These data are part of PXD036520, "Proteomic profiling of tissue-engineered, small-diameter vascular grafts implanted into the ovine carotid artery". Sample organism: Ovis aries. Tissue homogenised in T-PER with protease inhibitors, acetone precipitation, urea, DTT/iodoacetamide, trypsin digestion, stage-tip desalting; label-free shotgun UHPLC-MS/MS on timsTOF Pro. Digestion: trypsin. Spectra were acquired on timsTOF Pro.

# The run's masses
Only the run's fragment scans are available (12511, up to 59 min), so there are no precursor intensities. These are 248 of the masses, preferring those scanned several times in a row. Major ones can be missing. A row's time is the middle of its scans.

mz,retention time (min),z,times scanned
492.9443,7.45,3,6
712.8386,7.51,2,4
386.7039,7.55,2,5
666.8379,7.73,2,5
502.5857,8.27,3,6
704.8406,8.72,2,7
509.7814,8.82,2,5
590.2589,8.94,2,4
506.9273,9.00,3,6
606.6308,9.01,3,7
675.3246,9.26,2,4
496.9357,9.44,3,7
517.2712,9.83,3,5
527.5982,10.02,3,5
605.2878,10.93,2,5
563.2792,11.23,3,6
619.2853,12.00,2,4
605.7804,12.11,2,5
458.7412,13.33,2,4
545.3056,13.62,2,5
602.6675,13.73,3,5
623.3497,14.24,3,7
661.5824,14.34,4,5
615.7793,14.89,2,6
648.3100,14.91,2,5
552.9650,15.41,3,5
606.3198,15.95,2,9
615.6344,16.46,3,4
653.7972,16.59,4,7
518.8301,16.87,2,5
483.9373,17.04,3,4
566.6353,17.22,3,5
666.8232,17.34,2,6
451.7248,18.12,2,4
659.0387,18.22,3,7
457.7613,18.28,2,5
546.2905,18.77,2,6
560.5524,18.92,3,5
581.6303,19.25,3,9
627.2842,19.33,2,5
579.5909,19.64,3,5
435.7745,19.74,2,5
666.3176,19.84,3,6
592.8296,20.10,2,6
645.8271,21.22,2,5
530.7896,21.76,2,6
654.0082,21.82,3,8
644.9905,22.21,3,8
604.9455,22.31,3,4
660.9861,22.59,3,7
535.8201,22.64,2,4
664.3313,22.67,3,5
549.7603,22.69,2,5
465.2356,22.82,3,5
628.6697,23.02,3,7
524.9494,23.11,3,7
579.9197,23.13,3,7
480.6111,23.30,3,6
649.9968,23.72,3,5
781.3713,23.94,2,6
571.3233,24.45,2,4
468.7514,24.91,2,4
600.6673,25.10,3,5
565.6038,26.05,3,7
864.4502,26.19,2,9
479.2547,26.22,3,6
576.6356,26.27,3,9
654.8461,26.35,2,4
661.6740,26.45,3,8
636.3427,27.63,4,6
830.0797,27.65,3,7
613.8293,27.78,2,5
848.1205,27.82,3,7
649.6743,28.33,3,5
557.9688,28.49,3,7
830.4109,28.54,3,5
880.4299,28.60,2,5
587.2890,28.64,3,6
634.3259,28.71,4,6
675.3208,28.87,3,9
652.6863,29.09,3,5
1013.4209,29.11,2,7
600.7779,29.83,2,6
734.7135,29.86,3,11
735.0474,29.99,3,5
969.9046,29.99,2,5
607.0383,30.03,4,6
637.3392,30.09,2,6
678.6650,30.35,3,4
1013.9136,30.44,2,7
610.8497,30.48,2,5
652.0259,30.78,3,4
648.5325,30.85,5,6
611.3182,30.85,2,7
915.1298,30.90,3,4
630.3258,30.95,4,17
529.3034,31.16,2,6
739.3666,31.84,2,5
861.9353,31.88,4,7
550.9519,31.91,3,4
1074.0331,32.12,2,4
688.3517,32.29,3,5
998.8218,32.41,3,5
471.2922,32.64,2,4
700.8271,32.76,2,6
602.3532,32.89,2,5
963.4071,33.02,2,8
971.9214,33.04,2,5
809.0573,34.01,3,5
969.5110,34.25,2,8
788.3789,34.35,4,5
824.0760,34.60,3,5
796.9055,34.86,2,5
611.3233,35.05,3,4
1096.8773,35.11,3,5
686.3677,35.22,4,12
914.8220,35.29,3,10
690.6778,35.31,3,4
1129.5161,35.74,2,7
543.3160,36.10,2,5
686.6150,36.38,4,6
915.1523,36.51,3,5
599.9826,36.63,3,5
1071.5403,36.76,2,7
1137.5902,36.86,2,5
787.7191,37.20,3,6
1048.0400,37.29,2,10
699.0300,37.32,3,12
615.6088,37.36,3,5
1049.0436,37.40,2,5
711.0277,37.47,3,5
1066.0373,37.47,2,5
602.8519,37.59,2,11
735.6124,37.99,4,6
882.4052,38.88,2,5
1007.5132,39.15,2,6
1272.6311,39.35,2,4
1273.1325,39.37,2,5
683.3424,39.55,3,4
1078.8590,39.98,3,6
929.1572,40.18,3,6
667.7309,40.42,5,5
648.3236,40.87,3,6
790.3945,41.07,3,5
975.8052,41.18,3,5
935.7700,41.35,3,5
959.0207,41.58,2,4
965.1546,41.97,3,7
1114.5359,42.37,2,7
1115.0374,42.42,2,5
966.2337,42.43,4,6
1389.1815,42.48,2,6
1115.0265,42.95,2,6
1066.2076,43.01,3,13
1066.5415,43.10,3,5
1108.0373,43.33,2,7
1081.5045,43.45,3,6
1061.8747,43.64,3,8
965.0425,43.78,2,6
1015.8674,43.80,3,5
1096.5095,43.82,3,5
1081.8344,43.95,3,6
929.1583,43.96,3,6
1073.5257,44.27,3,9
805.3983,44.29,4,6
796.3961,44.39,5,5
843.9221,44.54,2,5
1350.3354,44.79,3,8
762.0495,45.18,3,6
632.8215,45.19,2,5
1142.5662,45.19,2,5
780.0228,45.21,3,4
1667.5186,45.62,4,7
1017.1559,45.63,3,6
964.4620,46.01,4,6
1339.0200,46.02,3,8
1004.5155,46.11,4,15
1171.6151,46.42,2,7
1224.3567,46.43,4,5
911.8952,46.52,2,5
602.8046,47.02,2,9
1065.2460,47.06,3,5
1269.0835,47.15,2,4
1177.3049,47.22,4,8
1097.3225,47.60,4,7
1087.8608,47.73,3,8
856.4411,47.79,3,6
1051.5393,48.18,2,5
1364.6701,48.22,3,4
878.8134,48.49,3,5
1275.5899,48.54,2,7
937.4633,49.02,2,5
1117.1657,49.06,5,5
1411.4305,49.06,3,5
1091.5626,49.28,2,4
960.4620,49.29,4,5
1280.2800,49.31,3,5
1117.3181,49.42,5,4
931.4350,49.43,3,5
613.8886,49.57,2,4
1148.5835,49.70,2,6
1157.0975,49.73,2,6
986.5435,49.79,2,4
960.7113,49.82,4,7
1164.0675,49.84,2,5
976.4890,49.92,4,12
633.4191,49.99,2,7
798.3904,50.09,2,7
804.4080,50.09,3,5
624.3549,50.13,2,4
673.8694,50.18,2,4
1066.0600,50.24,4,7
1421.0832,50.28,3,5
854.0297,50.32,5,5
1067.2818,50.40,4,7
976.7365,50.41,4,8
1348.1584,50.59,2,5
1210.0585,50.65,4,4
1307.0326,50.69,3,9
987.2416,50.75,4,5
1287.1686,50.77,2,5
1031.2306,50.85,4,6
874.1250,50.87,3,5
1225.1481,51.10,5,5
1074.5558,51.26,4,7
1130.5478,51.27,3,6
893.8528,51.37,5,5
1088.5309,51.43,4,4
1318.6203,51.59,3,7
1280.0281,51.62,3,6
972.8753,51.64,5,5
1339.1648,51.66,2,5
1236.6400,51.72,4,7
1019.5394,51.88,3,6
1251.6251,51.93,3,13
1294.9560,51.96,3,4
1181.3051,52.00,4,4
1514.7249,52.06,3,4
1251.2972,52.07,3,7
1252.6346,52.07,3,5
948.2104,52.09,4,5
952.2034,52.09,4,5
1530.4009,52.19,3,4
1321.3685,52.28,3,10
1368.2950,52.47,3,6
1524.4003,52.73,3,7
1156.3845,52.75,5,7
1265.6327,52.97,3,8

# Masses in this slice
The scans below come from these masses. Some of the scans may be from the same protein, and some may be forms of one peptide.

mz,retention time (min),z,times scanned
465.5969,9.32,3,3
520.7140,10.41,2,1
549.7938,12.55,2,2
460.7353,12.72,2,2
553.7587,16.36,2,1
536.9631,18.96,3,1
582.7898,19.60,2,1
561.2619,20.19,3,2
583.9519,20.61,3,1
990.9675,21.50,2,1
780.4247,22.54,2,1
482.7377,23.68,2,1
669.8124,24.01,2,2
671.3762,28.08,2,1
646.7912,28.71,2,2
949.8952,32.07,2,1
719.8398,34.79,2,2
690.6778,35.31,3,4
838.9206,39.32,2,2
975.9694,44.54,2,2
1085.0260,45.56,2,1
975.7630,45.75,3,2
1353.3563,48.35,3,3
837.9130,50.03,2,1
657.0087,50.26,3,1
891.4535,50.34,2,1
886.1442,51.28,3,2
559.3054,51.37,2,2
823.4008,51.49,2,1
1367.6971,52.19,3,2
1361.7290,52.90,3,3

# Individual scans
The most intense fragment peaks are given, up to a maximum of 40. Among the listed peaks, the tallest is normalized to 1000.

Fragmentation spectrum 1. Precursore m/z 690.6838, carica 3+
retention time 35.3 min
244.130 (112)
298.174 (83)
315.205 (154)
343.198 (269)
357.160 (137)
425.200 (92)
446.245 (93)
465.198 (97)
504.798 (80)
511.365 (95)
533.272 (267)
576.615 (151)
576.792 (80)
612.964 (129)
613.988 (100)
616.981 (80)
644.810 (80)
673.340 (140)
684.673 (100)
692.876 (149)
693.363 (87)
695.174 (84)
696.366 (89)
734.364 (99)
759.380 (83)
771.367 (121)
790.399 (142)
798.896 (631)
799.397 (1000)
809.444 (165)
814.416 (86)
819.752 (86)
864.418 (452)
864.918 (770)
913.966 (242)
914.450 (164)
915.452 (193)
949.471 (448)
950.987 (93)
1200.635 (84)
Best match: ATAVMPDGQFKDISLADYK - highly likely, 90%
Source protein: Peroxiredoxin-1 (JEQ12_000269, A0A836AHS9)
Peak labels:
- b3, 244.13
- a4, 315.21
- b4, 343.20
- y3, 425.20
- parent-18^3, 684.67
- y6, 696.37
- y14-17^2, 790.40
- y14^2, 798.90
- y14^2 iso1, 799.40
- y7, 809.44
- b16-18^2, 814.42
- y15^2, 864.42
- y15^2 iso1, 864.92
- y16^2, 913.97
- y17^2, 949.47

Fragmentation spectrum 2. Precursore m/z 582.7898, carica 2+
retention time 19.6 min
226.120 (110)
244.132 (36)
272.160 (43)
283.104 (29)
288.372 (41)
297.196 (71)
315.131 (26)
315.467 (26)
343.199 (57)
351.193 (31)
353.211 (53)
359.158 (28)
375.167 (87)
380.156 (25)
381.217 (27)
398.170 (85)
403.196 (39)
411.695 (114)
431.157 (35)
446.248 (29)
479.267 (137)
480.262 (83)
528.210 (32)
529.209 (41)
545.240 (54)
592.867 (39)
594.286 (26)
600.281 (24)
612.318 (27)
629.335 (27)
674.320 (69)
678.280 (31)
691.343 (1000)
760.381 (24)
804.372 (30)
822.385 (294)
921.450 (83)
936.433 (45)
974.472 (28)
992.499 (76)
Compared with scan 1, the neutral mass is about 905.46 Da lighter. The peaks in common include scan 1's b3 and b4. Moved by the same mass, divided by the ion's charge: scan 1's y15^2 to 411.70 (y7^2 here).
Best match: ATAVMPDGQFK - almost certain, 99%
Source protein: Peroxiredoxin-1 (JEQ12_000269, A0A836AHS9)
Peak labels:
- b3-18, 226.12
- b3, 244.13
- int TAV, 272.16
- b4, 343.20
- int PDGQ, 398.17
- y7^2, 411.70
- y4, 479.27
- int PDGQF, 545.24
- y5, 594.29
- y6-17, 674.32
- y6, 691.34
- y7-18, 804.37
- y7, 822.39
- y8, 921.45
- y9-18, 974.47
- y9, 992.50

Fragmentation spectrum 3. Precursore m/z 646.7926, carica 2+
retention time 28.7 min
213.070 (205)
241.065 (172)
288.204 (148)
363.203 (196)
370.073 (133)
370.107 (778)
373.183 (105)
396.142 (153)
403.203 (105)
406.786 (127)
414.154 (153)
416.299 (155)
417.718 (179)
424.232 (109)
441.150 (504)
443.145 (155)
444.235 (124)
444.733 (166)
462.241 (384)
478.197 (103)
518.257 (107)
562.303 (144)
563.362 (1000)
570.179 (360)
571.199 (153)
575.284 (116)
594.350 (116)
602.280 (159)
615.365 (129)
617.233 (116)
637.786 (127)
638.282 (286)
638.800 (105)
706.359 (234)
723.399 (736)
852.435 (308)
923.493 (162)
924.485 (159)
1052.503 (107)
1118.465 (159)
Best match: C[Pyro-carbamidomethyl]PEAEC[Carbamidomethyl]FKLR - highly likely, 90%
Source protein: Integrin subunit alpha 5 (ITGA5, A0AC11BZJ9)
Peak labels:
- a2, 213.07
- b2, 241.07
- y2, 288.20
- b3, 370.11
- y3, 416.30
- y6-18^2, 417.72
- b4, 441.15
- y7^2, 462.24
- y8-17^2, 518.26
- y4, 563.36
- b5, 570.18
- y9^2, 575.28
- parent-18^2, 637.79
- parent-17^2, 638.28
- y5-17, 706.36
- y5, 723.40
- y6, 852.44
- y7, 923.49
- y8, 1052.50
- b9, 1118.47

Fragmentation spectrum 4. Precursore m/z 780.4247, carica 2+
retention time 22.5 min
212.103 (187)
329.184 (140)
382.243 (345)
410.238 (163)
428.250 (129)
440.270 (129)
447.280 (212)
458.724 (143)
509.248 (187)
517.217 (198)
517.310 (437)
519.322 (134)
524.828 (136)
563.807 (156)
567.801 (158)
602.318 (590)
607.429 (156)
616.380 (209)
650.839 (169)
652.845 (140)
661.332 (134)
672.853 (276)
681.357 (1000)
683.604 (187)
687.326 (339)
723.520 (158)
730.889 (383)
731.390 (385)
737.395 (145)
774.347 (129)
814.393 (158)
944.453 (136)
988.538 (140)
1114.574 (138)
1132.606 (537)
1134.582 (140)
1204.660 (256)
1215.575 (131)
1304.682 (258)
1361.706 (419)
Best match: VVGTAGSDEKVAWLK - almost certain, 99%
Source protein: Prostaglandin reductase 1 (JEQ12_008736, A0A836AC80)
Peak labels:
- b5-18, 410.24
- b5, 428.25
- y4, 517.31
- y11^2, 602.32
- y5, 616.38
- b13^2, 650.84
- y12^2, 652.85
- y13-17^2, 672.85
- y13^2, 681.36
- b8, 687.33
- y14^2, 730.89
- y14^2 iso1, 731.39
- b10, 944.45
- y8, 988.54
- b12, 1114.57
- y10, 1132.61
- y12, 1304.68
- y13, 1361.71

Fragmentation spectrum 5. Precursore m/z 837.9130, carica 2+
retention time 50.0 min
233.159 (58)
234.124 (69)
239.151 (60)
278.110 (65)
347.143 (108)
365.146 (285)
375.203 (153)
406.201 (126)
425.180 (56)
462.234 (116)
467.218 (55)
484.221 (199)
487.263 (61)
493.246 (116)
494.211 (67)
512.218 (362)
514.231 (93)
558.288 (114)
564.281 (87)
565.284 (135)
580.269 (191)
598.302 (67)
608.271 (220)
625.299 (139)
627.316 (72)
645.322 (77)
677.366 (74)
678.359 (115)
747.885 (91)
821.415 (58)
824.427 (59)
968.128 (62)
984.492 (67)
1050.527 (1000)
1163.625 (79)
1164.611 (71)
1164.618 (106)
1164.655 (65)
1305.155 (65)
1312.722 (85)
Best match: SYNFLPEFLASMQK - almost certain, 99%
Source protein: Serpin family B member 1 (SERPINB1, A0AC11EG99)
Peak labels:
- b3, 365.15
- int NFL, 375.20
- int YNF, 425.18
- a4, 484.22
- y4, 493.25
- b4-18, 494.21
- b4, 512.22
- y5, 564.28
- b5-17, 608.27
- b5, 625.30
- int PEFLAS, 645.32
- y6, 677.37
- y7, 824.43
- y9, 1050.53
- y10, 1163.63

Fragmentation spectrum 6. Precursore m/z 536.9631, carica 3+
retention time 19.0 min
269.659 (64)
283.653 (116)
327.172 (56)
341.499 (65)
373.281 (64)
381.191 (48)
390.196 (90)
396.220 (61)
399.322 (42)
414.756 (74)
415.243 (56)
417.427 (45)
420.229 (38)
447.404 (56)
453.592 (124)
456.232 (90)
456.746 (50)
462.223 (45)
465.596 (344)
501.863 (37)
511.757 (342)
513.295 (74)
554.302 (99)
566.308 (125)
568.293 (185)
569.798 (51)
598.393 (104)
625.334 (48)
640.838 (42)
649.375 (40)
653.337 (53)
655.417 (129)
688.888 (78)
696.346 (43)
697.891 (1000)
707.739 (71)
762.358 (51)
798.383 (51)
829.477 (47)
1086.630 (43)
Best match: DVPGRSPASSGPQILK - highly likely, 90%
Source protein: Integrin subunit alpha 5 (ITGA5, A0AC11BZJ9)
Peak labels:
- y3, 373.28
- y8^2, 415.24
- y14^3, 465.60
- int PGRSPA, 566.31
- y5, 598.39
- y13^2, 649.38
- y6, 655.42
- y14-18^2, 688.89
- y14^2, 697.89
- y8, 829.48

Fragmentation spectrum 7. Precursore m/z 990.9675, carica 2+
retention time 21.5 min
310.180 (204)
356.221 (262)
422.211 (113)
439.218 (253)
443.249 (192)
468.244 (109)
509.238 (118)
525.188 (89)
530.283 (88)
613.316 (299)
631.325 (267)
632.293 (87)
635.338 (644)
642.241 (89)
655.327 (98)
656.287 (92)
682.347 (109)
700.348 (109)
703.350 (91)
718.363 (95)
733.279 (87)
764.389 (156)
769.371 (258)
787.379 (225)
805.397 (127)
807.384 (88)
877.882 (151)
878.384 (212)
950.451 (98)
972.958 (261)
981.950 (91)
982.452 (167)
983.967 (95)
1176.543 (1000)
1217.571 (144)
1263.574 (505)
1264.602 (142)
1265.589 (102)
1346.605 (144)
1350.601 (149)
Best match: ILESSTSSPEGEEPVEYK - almost certain, 99%
Source protein: Integrin subunit alpha 5 (ITGA5, A0AC11BZJ9)
Peak labels:
- y2, 310.18
- b3, 356.22
- y3, 439.22
- b4, 443.25
- b5, 530.28
- b6-18, 613.32
- b6, 631.33
- y11^2, 632.29
- y5, 635.34
- b7-18, 700.35
- b7, 718.36
- y6, 764.39
- b8-18, 787.38
- b8, 805.40
- y16^2, 877.88
- y16^2 iso1, 878.38
- y8, 950.45
- parent-18^2, 981.95
- parent-17^2, 982.45
- y10, 1176.54
- b12, 1217.57
- y11, 1263.57
- b13, 1346.61
- y12, 1350.60

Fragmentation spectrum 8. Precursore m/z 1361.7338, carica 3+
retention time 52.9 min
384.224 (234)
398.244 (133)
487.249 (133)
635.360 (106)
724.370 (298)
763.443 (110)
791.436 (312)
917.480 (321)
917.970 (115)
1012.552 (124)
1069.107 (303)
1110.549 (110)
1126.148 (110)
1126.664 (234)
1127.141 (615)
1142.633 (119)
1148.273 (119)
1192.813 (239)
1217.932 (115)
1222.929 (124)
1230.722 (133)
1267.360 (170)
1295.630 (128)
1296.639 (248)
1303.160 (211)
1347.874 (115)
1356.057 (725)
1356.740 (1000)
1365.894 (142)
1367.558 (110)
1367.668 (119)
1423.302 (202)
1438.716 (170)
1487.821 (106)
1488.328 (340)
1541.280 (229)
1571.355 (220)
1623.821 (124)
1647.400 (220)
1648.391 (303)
Best match: QGVVFIFPGGPGGLASKPSQVLLPLWAAGQTPDFFGSALR - about even, 60%
Source protein: Integrin subunit alpha 5 (ITGA5, A0AC11BZJ9), if the peptide is right
Peak labels:
- b4, 384.22
- b7, 791.44
- y17^2, 917.48
- b21^2, 1012.55
- b22^2, 1069.11
- y10, 1110.55
- b25^2, 1230.72
- y12, 1295.63
- parent-17^3, 1356.06
- b29^2, 1423.30
- y15, 1623.82

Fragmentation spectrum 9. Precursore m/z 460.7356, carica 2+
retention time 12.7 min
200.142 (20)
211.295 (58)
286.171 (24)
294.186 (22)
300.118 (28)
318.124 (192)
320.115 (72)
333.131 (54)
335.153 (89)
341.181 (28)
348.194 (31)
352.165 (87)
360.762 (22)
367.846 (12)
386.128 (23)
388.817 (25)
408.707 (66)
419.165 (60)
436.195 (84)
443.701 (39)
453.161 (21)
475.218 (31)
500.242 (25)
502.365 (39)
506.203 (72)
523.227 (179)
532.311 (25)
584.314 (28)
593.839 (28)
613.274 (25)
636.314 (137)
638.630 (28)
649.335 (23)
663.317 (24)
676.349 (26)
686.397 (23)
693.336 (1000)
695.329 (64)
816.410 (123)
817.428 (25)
Best match: NIGLSTC[Carbamidomethyl]R - almost certain, 99%
Source protein: NmrA like redox sensor 1 (NMRAL1, A0AC11CTY1)
Peak labels:
- a2, 200.14
- y2-17, 318.12
- y2, 335.15
- y3-17, 419.17
- y3, 436.20
- y4-17, 506.20
- y4, 523.23
- y5, 636.31
- y6, 693.34

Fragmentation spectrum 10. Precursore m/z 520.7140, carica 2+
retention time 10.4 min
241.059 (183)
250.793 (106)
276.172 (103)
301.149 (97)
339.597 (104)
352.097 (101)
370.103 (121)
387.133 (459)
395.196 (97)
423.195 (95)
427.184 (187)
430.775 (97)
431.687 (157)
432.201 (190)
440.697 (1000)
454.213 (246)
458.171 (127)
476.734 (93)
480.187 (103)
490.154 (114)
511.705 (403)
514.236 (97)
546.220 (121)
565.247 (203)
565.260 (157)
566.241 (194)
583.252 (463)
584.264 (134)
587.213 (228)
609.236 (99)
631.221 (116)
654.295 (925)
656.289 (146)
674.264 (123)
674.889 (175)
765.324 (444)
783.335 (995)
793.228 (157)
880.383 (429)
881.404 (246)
Best match: C[Carbamidomethyl]PEAEC[Carbamidomethyl]FK - almost certain, 99%
Source protein: Integrin subunit alpha 5 (ITGA5, A0AC11BZJ9)
Peak labels:
- y2-18, 276.17
- b3, 387.13
- int PEAE, 427.18
- y7-18^2, 431.69
- y7^2, 440.70
- y3, 454.21
- b4, 458.17
- parent-18^2, 511.71
- y4-18, 565.25
- y4, 583.25
- b5, 587.21
- y5, 654.30
- y6-18, 765.32
- y6, 783.34
- y7, 880.38

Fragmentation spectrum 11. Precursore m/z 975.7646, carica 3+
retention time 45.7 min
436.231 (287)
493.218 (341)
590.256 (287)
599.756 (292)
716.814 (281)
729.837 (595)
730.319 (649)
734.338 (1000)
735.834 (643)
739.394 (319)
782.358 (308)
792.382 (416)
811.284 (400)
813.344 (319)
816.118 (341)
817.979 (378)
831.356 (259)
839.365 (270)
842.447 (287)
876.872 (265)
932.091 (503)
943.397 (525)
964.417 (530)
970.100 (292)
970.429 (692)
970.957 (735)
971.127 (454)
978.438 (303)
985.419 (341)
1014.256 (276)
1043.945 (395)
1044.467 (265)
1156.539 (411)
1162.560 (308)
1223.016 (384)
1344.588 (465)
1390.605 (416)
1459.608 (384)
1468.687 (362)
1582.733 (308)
Best match: YRGSVC[Carbamidomethyl]DFPDFNPSQDAETLYNAMK - highly likely, 90%
Source protein: Annexin A6 (ANXA6, A0AC11BTE7)
Peak labels:
- b8^2, 493.22
- b10-18^2, 590.26
- y13^2, 734.34
- y6, 739.39
- y14-18^2, 782.36
- b14-17^2, 813.34
- b15-18^2, 876.87
- b16^2, 943.40
- parent-17^3, 970.10
- parent-17^3 iso1, 970.43
- y17^2, 970.96
- b8, 985.42
- y18^2, 1044.47
- b21-18^2, 1223.02
- b11, 1344.59

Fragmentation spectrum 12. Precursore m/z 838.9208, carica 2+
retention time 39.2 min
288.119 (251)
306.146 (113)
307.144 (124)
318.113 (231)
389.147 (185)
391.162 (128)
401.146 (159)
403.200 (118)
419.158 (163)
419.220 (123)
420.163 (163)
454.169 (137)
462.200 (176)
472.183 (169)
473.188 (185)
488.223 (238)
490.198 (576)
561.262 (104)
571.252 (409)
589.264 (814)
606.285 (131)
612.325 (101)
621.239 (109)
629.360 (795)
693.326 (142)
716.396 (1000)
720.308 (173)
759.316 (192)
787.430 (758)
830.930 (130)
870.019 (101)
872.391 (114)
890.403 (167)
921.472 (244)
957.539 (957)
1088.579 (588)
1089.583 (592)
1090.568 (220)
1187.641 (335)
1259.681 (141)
Best match: TADMAVMGLASPLNTGK - almost certain, 99%
Source protein: Collagen alpha-1(XV) chain (JEQ12_008993, A0A836AL93)
Peak labels:
- b3, 288.12
- int ADM, 318.11
- int ADMA, 389.15
- a4, 391.16
- b4-18, 401.15
- b4, 419.16
- y4, 419.22
- a5, 462.20
- b5-18, 472.18
- b5, 490.20
- b6-18, 571.25
- b6, 589.26
- y6-17, 612.33
- y6, 629.36
- y7, 716.40
- b7, 720.31
- b8-18, 759.32
- y8, 787.43
- b9-18, 872.39
- b9, 890.40
- y10, 957.54
- y11, 1088.58
- y11 iso1, 1089.58
- y12, 1187.64

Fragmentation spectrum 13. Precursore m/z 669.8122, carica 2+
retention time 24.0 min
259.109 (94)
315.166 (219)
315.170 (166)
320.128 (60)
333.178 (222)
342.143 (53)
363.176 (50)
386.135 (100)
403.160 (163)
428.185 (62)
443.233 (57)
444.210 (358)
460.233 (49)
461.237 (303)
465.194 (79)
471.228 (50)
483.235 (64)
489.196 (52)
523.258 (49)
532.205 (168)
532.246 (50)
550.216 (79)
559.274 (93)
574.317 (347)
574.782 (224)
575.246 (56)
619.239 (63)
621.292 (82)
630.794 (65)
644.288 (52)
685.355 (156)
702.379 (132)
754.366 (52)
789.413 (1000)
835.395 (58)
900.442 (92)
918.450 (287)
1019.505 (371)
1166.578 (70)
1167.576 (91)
Best match: not identified

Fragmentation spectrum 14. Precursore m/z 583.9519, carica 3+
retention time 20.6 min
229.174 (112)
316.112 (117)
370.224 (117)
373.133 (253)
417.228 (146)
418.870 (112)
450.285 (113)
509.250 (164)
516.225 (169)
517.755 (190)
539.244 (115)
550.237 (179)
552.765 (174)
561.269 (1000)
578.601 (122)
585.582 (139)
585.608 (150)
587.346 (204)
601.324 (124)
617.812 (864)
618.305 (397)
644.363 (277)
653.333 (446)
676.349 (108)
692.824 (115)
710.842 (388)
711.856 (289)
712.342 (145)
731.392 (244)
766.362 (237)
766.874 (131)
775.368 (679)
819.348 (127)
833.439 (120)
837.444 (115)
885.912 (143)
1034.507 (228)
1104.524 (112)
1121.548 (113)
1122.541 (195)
Best match: SLEDALSSDTSGHFKR - almost certain, 99%
Source protein: Annexin A6 (ANXA6, A0AC11BTE7)
Peak labels:
- int EDA, 316.11
- y3, 450.29
- y9-17^2, 509.25
- b5, 516.23
- y9^2, 517.76
- y10-17^2, 552.77
- y10^2, 561.27
- y4, 587.35
- y11^2, 617.81
- y5, 644.36
- y12^2, 653.33
- y13^2, 710.84
- y6, 731.39
- y14-18^2, 766.36
- y14^2, 775.37
- y9, 1034.51
- y10-17, 1104.52
- y10, 1121.55

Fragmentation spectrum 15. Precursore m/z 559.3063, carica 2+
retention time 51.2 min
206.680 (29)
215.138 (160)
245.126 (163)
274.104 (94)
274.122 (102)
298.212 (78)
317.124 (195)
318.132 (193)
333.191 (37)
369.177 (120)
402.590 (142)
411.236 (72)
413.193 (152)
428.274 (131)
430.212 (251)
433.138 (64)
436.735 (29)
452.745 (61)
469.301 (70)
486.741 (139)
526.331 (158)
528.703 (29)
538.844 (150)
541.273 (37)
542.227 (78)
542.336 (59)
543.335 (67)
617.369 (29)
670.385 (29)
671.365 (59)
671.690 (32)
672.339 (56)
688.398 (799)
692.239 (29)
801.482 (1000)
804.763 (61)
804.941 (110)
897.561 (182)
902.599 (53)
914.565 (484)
Best match: [Carbamyl]-C[Carbamidomethyl]LIEILASR - highly likely, 90%
Source protein: Annexin A6 (ANXA6, A0AC11BTE7)
Peak labels:
- y2-17, 245.13
- int ILA, 298.21
- b2, 317.12
- y3, 333.19
- b3, 430.21
- int LIEI, 469.30
- y6-18, 670.39
- y6-17, 671.37
- b5, 672.34
- y6, 688.40
- y7, 801.48
- y8, 914.57

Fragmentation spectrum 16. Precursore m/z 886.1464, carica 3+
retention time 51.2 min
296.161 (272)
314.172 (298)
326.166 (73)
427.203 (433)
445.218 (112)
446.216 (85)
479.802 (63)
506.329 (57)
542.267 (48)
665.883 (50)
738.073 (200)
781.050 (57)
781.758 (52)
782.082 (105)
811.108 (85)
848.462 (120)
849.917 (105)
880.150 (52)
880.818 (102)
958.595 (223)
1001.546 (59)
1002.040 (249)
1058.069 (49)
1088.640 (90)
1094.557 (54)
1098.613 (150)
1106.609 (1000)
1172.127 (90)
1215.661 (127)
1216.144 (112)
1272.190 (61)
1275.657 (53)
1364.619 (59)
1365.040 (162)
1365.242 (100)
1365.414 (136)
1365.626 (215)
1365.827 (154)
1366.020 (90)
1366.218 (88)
Best match: [Carbamyl]-ALSMPLNGLKEEDKEPIIELFVK - less likely, 30% or ALSMPLNGLK[Carbamyl]EEDKEPIIELFVK - less likely, 5%
Too few site-determining ions to place the modification firmly.
Source protein: Chloride intracellular channel protein (JEQ12_010091, A0A6P3E1Y6), if the peptide is right
Peak labels for the first candidate:
- y8^2, 479.80
- y4, 506.33
- y11^2, 665.88
- b15^2, 849.92
- parent-18^3, 880.15
- y8, 958.60

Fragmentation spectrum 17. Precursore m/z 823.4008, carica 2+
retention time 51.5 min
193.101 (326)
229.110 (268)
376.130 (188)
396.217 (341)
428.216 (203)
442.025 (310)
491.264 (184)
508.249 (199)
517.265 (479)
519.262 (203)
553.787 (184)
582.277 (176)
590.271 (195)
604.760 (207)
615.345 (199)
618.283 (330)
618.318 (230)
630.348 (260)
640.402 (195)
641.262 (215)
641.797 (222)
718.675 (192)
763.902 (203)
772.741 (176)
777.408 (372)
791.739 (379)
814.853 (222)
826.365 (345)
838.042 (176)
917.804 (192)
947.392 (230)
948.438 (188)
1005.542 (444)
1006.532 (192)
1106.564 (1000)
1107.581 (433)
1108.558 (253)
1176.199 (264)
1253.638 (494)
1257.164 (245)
Best match: MNFFTLDFLGDPTK - highly likely, 90%
Source protein: Uncharacterized protein (LOC114117878, A0AC11CA48)
Peak labels:
- b3-17, 376.13
- y5, 517.27
- y10^2, 553.79
- y11-18^2, 618.32
- y6, 630.35
- y7, 777.41
- y9, 1005.54
- y10, 1106.56
- y11, 1253.64

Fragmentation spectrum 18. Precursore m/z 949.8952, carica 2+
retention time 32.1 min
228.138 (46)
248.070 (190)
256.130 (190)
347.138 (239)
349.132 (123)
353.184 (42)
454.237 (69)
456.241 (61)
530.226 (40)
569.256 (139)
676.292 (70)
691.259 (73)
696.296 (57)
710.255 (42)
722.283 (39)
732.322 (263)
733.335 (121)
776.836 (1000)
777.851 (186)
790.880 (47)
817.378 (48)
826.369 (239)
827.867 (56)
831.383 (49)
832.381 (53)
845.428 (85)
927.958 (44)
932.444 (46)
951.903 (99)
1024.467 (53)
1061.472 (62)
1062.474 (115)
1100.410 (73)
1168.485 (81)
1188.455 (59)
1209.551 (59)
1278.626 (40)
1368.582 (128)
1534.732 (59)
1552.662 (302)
Best match: SC[Carbamidomethyl]VPSC[Carbamidomethyl]FETVYDGYSK - almost certain, 99%
Source protein: Uncharacterized protein (LYNX1, A0AC11DCQ2)
Peak labels:
- b2, 248.07
- b3, 347.14
- y4, 454.24
- y5, 569.26
- b6, 691.26
- int PSC[Carbamidomethyl]FET, 722.28
- y6, 732.32
- y13^2, 776.84
- y14^2, 826.37
- y7, 831.38
- y8, 932.44
- y9, 1061.47
- y11, 1368.58
- y13, 1552.66

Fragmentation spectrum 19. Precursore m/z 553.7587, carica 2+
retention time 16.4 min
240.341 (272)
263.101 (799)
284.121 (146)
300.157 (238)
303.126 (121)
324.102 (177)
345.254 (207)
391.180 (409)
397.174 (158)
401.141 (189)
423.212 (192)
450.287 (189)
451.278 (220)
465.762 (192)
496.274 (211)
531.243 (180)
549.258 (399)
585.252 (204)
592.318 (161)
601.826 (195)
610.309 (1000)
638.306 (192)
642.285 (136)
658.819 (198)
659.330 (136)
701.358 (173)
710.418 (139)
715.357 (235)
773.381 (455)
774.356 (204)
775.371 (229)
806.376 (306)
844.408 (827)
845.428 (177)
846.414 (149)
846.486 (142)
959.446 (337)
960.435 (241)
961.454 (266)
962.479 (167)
Best match: FDAYC[Carbamidomethyl]FKR - almost certain, 99%
Source protein: a variant or close relative of Versican (VCAN, A0AC11CAC8)
Peak labels:
- b2, 263.10
- y3, 450.29
- y4, 610.31
- y5, 773.38
- y6, 844.41
- y7, 959.45

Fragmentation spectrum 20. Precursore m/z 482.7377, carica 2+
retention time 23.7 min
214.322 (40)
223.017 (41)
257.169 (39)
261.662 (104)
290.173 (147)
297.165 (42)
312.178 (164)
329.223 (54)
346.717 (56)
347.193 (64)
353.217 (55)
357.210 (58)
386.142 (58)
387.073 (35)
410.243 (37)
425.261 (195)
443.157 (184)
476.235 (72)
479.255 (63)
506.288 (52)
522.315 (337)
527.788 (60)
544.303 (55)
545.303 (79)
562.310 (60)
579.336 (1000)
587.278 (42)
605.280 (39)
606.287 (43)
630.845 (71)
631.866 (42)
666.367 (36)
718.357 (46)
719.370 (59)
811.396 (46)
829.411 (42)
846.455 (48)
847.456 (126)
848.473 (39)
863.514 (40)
Best match: C[Pyro-carbamidomethyl]ELGPLHR - more likely than not, 75%
Source protein: Integrin subunit alpha 5 (ITGA5, A0AC11BZJ9), if the peptide is right
Peak labels:
- y4^2, 261.66
- y5^2, 290.17
- y2, 312.18
- y6^2, 346.72
- b3, 386.14
- y3, 425.26
- b4, 443.16
- y4, 522.32
- y5-17, 562.31
- y5, 579.34

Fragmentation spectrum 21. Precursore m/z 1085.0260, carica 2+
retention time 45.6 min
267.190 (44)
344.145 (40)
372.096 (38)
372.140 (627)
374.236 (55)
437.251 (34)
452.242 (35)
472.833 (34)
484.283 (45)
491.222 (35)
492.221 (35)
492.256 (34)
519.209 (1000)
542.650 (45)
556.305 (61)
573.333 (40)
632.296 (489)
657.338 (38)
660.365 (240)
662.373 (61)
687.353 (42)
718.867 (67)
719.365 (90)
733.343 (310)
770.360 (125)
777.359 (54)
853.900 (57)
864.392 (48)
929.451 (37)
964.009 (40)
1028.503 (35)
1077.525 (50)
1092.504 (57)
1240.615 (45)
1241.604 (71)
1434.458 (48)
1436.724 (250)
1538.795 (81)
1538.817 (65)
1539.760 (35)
Best match: [Acetyl]-AEEFITPVYC[Carbamidomethyl]TGVSAQVQK - almost certain, 99%
Source protein: Calpain-1 catalytic subunit (JEQ12_011227, A0A836CV14)
Peak labels:
- a3, 344.15
- b3, 372.14
- y3, 374.24
- y4-18, 484.28
- b4, 519.21
- y5-17, 556.31
- y5, 573.33
- b5, 632.30
- y6, 660.37
- y13^2, 718.87
- y13^2 iso1, 719.37
- b6, 733.34
- b8, 929.45
- y18^2, 1028.50
- y10, 1077.53
- b9, 1092.50
- y11, 1240.62
- y13, 1436.72

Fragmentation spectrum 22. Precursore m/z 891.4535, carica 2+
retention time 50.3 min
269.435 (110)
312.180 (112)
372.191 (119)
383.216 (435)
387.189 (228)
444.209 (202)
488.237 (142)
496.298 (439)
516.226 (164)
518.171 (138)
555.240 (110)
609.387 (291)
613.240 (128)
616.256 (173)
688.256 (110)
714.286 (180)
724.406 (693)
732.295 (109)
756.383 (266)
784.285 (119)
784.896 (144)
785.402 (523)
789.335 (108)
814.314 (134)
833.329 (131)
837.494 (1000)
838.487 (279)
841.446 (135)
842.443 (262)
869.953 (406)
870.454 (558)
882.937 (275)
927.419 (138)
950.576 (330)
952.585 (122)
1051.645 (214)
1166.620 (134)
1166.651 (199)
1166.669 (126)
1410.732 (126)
Best match: [Carbamyl]-GLGTDEDTIIDIIAHR - highly likely, 90%
Source protein: Annexin A6 (ANXA6, A0AC11BTE7)
Peak labels:
- y2, 312.18
- b4, 372.19
- y3, 383.22
- int LGTD, 387.19
- y4, 496.30
- y5, 609.39
- b6, 616.26
- y6, 724.41
- y13^2, 756.38
- y14^2, 784.90
- b8-18, 814.31
- y7, 837.49
- y15^2, 841.45
- parent-17^2, 882.94
- b9-18, 927.42
- y8, 950.58
- y9, 1051.65
- y10, 1166.65
- y12, 1410.73

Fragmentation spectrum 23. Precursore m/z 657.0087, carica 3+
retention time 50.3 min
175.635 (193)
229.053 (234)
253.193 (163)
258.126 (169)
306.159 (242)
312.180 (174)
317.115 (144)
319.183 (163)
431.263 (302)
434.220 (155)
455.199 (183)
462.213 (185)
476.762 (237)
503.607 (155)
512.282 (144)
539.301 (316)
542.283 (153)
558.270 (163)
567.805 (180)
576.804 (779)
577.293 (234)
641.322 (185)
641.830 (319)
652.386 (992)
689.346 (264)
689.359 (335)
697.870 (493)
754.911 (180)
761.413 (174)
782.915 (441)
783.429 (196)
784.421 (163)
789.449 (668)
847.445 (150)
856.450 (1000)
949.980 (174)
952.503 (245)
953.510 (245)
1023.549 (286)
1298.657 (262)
Best match: AWFGLLEEAYHLVQHR - almost certain, 99%
Source protein: Niban 1/2/3 domain-containing protein (JEQ12_003950, A0A836CXC7)
Peak labels:
- b2, 258.13
- y2, 312.18
- int FGLL, 431.26
- a4, 434.22
- b4, 462.21
- y7^2, 476.76
- y8^2, 512.28
- y4, 539.30
- y9-18^2, 567.81
- y9^2, 576.80
- y10^2, 641.32
- y5, 652.39
- y11-17^2, 689.35
- y11^2, 697.87
- y13^2, 782.92
- y6, 789.45
- y14-18^2, 847.45
- y14^2, 856.45
- y7, 952.50
- y7 iso1, 953.51
- y8, 1023.55

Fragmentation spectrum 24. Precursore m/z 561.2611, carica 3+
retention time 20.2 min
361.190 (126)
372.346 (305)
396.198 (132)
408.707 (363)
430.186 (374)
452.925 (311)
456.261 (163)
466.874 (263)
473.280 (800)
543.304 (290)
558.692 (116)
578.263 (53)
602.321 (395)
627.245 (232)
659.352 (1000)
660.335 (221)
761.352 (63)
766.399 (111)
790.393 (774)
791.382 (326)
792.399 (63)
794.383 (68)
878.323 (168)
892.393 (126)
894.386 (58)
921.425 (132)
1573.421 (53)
Best match: SLKEGDMMMGEQVAR - highly likely, 90%
Source protein: Prostaglandin reductase 1 (JEQ12_008736, A0A836AC80)
Peak labels:
- y4-17, 456.26
- y4, 473.28
- y5, 602.32
- y6, 659.35
- b7, 761.35
- y7, 790.39
- b8, 892.39
- y8, 921.43

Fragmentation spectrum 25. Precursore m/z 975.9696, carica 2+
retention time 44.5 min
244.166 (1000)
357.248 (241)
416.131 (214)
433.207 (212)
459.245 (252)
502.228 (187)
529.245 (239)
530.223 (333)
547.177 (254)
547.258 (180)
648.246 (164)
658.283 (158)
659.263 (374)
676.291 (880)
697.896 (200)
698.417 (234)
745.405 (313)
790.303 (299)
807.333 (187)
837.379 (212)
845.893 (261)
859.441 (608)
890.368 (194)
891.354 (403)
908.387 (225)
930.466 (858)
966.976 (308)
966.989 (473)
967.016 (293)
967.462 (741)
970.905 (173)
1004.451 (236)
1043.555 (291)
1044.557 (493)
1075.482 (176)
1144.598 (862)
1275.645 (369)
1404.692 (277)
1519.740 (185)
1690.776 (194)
Best match: FLDGNEMTLADC[Carbamidomethyl]NLLPK - almost certain, 99%
Source protein: Chloride intracellular channel protein (JEQ12_010091, A0A6P3E1Y6)
Peak labels:
- y2, 244.17
- y3, 357.25
- b4, 433.21
- b5-18, 529.25
- b5-17, 530.22
- b5, 547.26
- b6-18, 658.28
- b6-17, 659.26
- b6, 676.29
- b7-17, 790.30
- b7, 807.33
- y15-17^2, 837.38
- y15^2, 845.89
- y7, 859.44
- b8-18, 890.37
- b8-17, 891.35
- b8, 908.39
- y8, 930.47
- parent-18^2, 966.98
- parent-17^2, 967.46
- b9-17, 1004.45
- y9, 1043.56
- b10-17, 1075.48
- y10, 1144.60
- y11, 1275.65
- y12, 1404.69
- y15, 1690.78

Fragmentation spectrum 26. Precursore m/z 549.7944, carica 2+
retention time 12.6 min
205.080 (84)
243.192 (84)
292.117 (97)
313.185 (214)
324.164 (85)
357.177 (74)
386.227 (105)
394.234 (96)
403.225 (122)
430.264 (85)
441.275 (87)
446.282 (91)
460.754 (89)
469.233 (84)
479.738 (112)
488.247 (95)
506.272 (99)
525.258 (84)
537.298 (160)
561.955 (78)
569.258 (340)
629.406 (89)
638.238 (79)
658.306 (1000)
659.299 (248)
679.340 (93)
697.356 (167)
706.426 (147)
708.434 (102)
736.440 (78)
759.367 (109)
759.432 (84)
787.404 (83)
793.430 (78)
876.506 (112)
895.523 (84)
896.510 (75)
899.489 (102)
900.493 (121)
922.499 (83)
Best match: AQLKPPATSDA - almost certain, 99%
Source protein: Integrin subunit alpha 5 (ITGA5, A0AC11BZJ9)
Peak labels:
- y2, 205.08
- y3, 292.12
- b3, 313.19
- int PATS, 357.18
- b4, 441.28
- int PPATSD, 569.26
- y7, 658.31
- b7, 706.43
- b9-18, 876.51
- y9, 899.49

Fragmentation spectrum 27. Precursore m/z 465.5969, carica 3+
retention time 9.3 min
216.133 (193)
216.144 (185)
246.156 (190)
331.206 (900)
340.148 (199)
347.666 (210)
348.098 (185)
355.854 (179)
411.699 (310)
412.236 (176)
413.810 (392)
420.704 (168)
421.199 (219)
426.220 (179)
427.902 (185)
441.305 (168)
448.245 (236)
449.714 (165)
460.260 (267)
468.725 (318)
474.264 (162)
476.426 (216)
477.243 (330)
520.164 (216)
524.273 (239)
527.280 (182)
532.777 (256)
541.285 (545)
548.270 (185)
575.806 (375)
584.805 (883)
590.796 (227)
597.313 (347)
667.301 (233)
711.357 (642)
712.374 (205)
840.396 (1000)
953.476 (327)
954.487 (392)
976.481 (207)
Best match: IISKIENHEGVR - almost certain, 99%
Source protein: Pyruvate kinase (JEQ12_017855, A0A836A8U4)
Peak labels:
- int SK, 216.13
- y3, 331.21
- y6-17^2, 347.67
- y7-18^2, 411.70
- y7^2, 420.70
- y11^3, 427.90
- y4, 460.26
- y8-17^2, 468.73
- y8^2, 477.24
- b9-17^2, 524.27
- y9-17^2, 532.78
- y9^2, 541.29
- y10-18^2, 575.81
- y10^2, 584.81
- y5, 597.31
- y6, 711.36
- y7, 840.40
- y8, 953.48
- y8 iso1, 954.49

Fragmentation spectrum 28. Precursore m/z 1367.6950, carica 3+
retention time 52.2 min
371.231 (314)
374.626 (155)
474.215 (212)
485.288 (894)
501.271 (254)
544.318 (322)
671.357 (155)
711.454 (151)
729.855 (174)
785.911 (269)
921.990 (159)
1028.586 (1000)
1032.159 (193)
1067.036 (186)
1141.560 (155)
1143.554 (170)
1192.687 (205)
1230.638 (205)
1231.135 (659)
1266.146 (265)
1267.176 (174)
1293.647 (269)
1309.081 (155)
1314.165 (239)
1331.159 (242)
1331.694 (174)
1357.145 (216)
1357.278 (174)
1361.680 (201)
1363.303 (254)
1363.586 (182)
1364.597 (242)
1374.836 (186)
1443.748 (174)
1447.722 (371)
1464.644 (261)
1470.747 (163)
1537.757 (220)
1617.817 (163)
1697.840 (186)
Best match: VVLGGPGSYFWQGQILSATQEQIAESYYPGYLINPVR - about even, 60%
Source protein: Integrin subunit alpha 5 (ITGA5, A0AC11BZJ9), if the peptide is right
Peak labels:
- y4, 485.29
- y6, 711.45
- y13^2, 785.91
- y9, 1028.59
- parent-18^3, 1361.68

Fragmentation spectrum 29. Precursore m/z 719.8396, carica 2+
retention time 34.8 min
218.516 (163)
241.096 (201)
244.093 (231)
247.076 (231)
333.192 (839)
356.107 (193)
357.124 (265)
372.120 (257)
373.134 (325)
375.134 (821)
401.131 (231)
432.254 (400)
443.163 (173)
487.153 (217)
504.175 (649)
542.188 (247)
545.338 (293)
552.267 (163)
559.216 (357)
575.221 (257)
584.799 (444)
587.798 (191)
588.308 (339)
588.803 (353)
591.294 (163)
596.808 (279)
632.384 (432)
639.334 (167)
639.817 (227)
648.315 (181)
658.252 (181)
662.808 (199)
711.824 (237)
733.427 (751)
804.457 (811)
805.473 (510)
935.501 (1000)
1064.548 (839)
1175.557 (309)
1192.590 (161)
Best match: MDQEMATSLVWK - almost certain, 99%
Source protein: Uncharacterized protein (LOC114117878, A0AC11CA48)
Peak labels:
- int DQ, 244.09
- b2, 247.08
- y2, 333.19
- b3-18, 357.12
- int DQE, 373.13
- b3, 375.13
- y3, 432.25
- b4-17, 487.15
- b4, 504.18
- y4, 545.34
- y10-18^2, 587.80
- y10^2, 596.81
- y5, 632.38
- y6, 733.43
- y7, 804.46
- y8, 935.50
- y9, 1064.55
- y10-17, 1175.56
- y10, 1192.59

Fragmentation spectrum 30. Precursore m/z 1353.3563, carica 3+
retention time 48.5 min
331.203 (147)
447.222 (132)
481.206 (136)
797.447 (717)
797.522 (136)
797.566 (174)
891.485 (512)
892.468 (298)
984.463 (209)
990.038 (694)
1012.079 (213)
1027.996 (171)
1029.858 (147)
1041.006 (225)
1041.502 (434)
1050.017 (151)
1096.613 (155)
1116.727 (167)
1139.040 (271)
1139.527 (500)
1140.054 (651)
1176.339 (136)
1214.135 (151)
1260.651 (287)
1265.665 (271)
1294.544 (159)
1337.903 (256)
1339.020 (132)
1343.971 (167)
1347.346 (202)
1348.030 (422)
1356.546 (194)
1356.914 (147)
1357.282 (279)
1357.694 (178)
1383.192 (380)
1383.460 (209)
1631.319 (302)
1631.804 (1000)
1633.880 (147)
Best match: not identified

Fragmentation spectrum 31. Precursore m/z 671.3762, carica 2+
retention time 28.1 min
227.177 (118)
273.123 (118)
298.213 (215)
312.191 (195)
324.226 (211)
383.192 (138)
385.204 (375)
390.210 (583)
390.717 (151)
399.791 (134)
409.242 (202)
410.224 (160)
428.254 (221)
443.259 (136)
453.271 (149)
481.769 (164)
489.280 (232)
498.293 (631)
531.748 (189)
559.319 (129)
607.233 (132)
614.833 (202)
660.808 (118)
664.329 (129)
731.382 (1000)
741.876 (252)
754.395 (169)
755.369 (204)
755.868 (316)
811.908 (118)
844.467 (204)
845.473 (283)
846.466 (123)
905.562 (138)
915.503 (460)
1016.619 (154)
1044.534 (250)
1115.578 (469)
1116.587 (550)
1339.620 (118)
Best match: LLAEALNQVSQR - almost certain, 99%
Source protein: protein kinase C (JEQ12_008382, A0A835ZPC4)
Peak labels:
- b2, 227.18
- b3, 298.21
- y3, 390.21
- b4-18, 409.24
- y4, 489.28
- b5, 498.29
- y11^2, 614.83
- y6, 731.38
- y7, 844.47
- y8, 915.50
- y9, 1044.53
- y10, 1115.58
- y10 iso1, 1116.59

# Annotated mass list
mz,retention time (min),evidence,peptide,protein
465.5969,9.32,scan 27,IISKIENHEGVR,Pyruvate kinase (A0A836A8U4)
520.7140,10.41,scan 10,C[Carbamidomethyl]PEAEC[Carbamidomethyl]FK,ITGA5
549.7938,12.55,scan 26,AQLKPPATSDA,ITGA5
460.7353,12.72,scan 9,NIGLSTC[Carbamidomethyl]R,NMRAL1
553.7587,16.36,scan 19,FDAYC[Carbamidomethyl]FKR,a variant or close relative of VCAN
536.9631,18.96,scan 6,DVPGRSPASSGPQILK,ITGA5
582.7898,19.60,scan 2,ATAVMPDGQFK,Peroxiredoxin-1 (A0A836AHS9)
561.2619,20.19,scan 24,SLKEGDMMMGEQVAR,Prostaglandin reductase 1 (A0A836AC80)
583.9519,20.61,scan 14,SLEDALSSDTSGHFKR,ANXA6
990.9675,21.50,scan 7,ILESSTSSPEGEEPVEYK,ITGA5
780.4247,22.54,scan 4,VVGTAGSDEKVAWLK,Prostaglandin reductase 1 (A0A836AC80)
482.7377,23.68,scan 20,C[Pyro-carbamidomethyl]ELGPLHR (uncertain),"ITGA5, if the peptide is right"
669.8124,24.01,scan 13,not assigned,-
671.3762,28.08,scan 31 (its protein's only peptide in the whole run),LLAEALNQVSQR,protein kinase C (A0A835ZPC4) (rests on one peptide)
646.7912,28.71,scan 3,C[Pyro-carbamidomethyl]PEAEC[Carbamidomethyl]FKLR,ITGA5
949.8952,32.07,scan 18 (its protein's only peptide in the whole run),SC[Carbamidomethyl]VPSC[Carbamidomethyl]FETVYDGYSK,LYNX1 (rests on one peptide)
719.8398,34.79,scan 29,MDQEMATSLVWK,Uncharacterized protein (A0AC11CA48)
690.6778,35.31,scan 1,ATAVMPDGQFKDISLADYK,Peroxiredoxin-1 (A0A836AHS9)
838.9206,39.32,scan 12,TADMAVMGLASPLNTGK,Collagen alpha-1(XV) chain (A0A836AL93)
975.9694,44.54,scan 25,FLDGNEMTLADC[Carbamidomethyl]NLLPK,Chloride intracellular channel protein (A0A6P3E1Y6)
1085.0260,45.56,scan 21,[Acetyl]-AEEFITPVYC[Carbamidomethyl]TGVSAQVQK,Calpain-1 catalytic subunit (A0A836CV14)
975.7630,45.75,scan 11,YRGSVC[Carbamidomethyl]DFPDFNPSQDAETLYNAMK,ANXA6
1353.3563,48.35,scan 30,not assigned,-
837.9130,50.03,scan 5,SYNFLPEFLASMQK,SERPINB1
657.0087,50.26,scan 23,AWFGLLEEAYHLVQHR,Niban 1/2/3 domain-containing protein (A0A836CXC7)
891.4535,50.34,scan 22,[Carbamyl]-GLGTDEDTIIDIIAHR,ANXA6
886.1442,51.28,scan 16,[Carbamyl]-ALSMPLNGLKEEDKEPIIELFVK (only a guess),"Chloride intracellular channel protein (A0A6P3E1Y6), if the peptide is right"
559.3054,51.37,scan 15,[Carbamyl]-C[Carbamidomethyl]LIEILASR,ANXA6
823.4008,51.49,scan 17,MNFFTLDFLGDPTK,Uncharacterized protein (A0AC11CA48)
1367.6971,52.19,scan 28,VVLGGPGSYFWQGQILSATQEQIAESYYPGYLINPVR (uncertain),"ITGA5, if the peptide is right"
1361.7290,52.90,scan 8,QGVVFIFPGGPGGLASKPSQVLLPLWAAGQTPDFFGSALR (uncertain),"ITGA5, if the peptide is right"

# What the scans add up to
- Scans 1 and 2: 2 peptides of Peroxiredoxin-1 (JEQ12_000269, A0A836AHS9). These scans cover residues 25-43 of its 207 residues.
- Scans 3, 6, 7, 10 and 26: 5 peptides of Integrin subunit alpha 5 (ITGA5, A0AC11BZJ9). These scans cover residues 169-186, 946-971 and 1090-1100 of its 1100 residues. Scans 8, 20 and 28 may belong here too.
- Scans 4 and 24: 2 peptides of Prostaglandin reductase 1 (JEQ12_008736, A0A836AC80). These scans cover residues 87-101 and 200-214 of its 360 residues.
- Scans 11, 14, 15 and 22: 4 peptides of Annexin A6 (ANXA6, A0AC11BTE7). These scans cover residues 90-114, 194-202, 458-473 and 564-579 of its 753 residues.
- Scans 17 and 29: 2 peptides of Uncharacterized protein (LOC114117878, A0AC11CA48). These scans cover residues 300-313 and 371-382 of its 565 residues.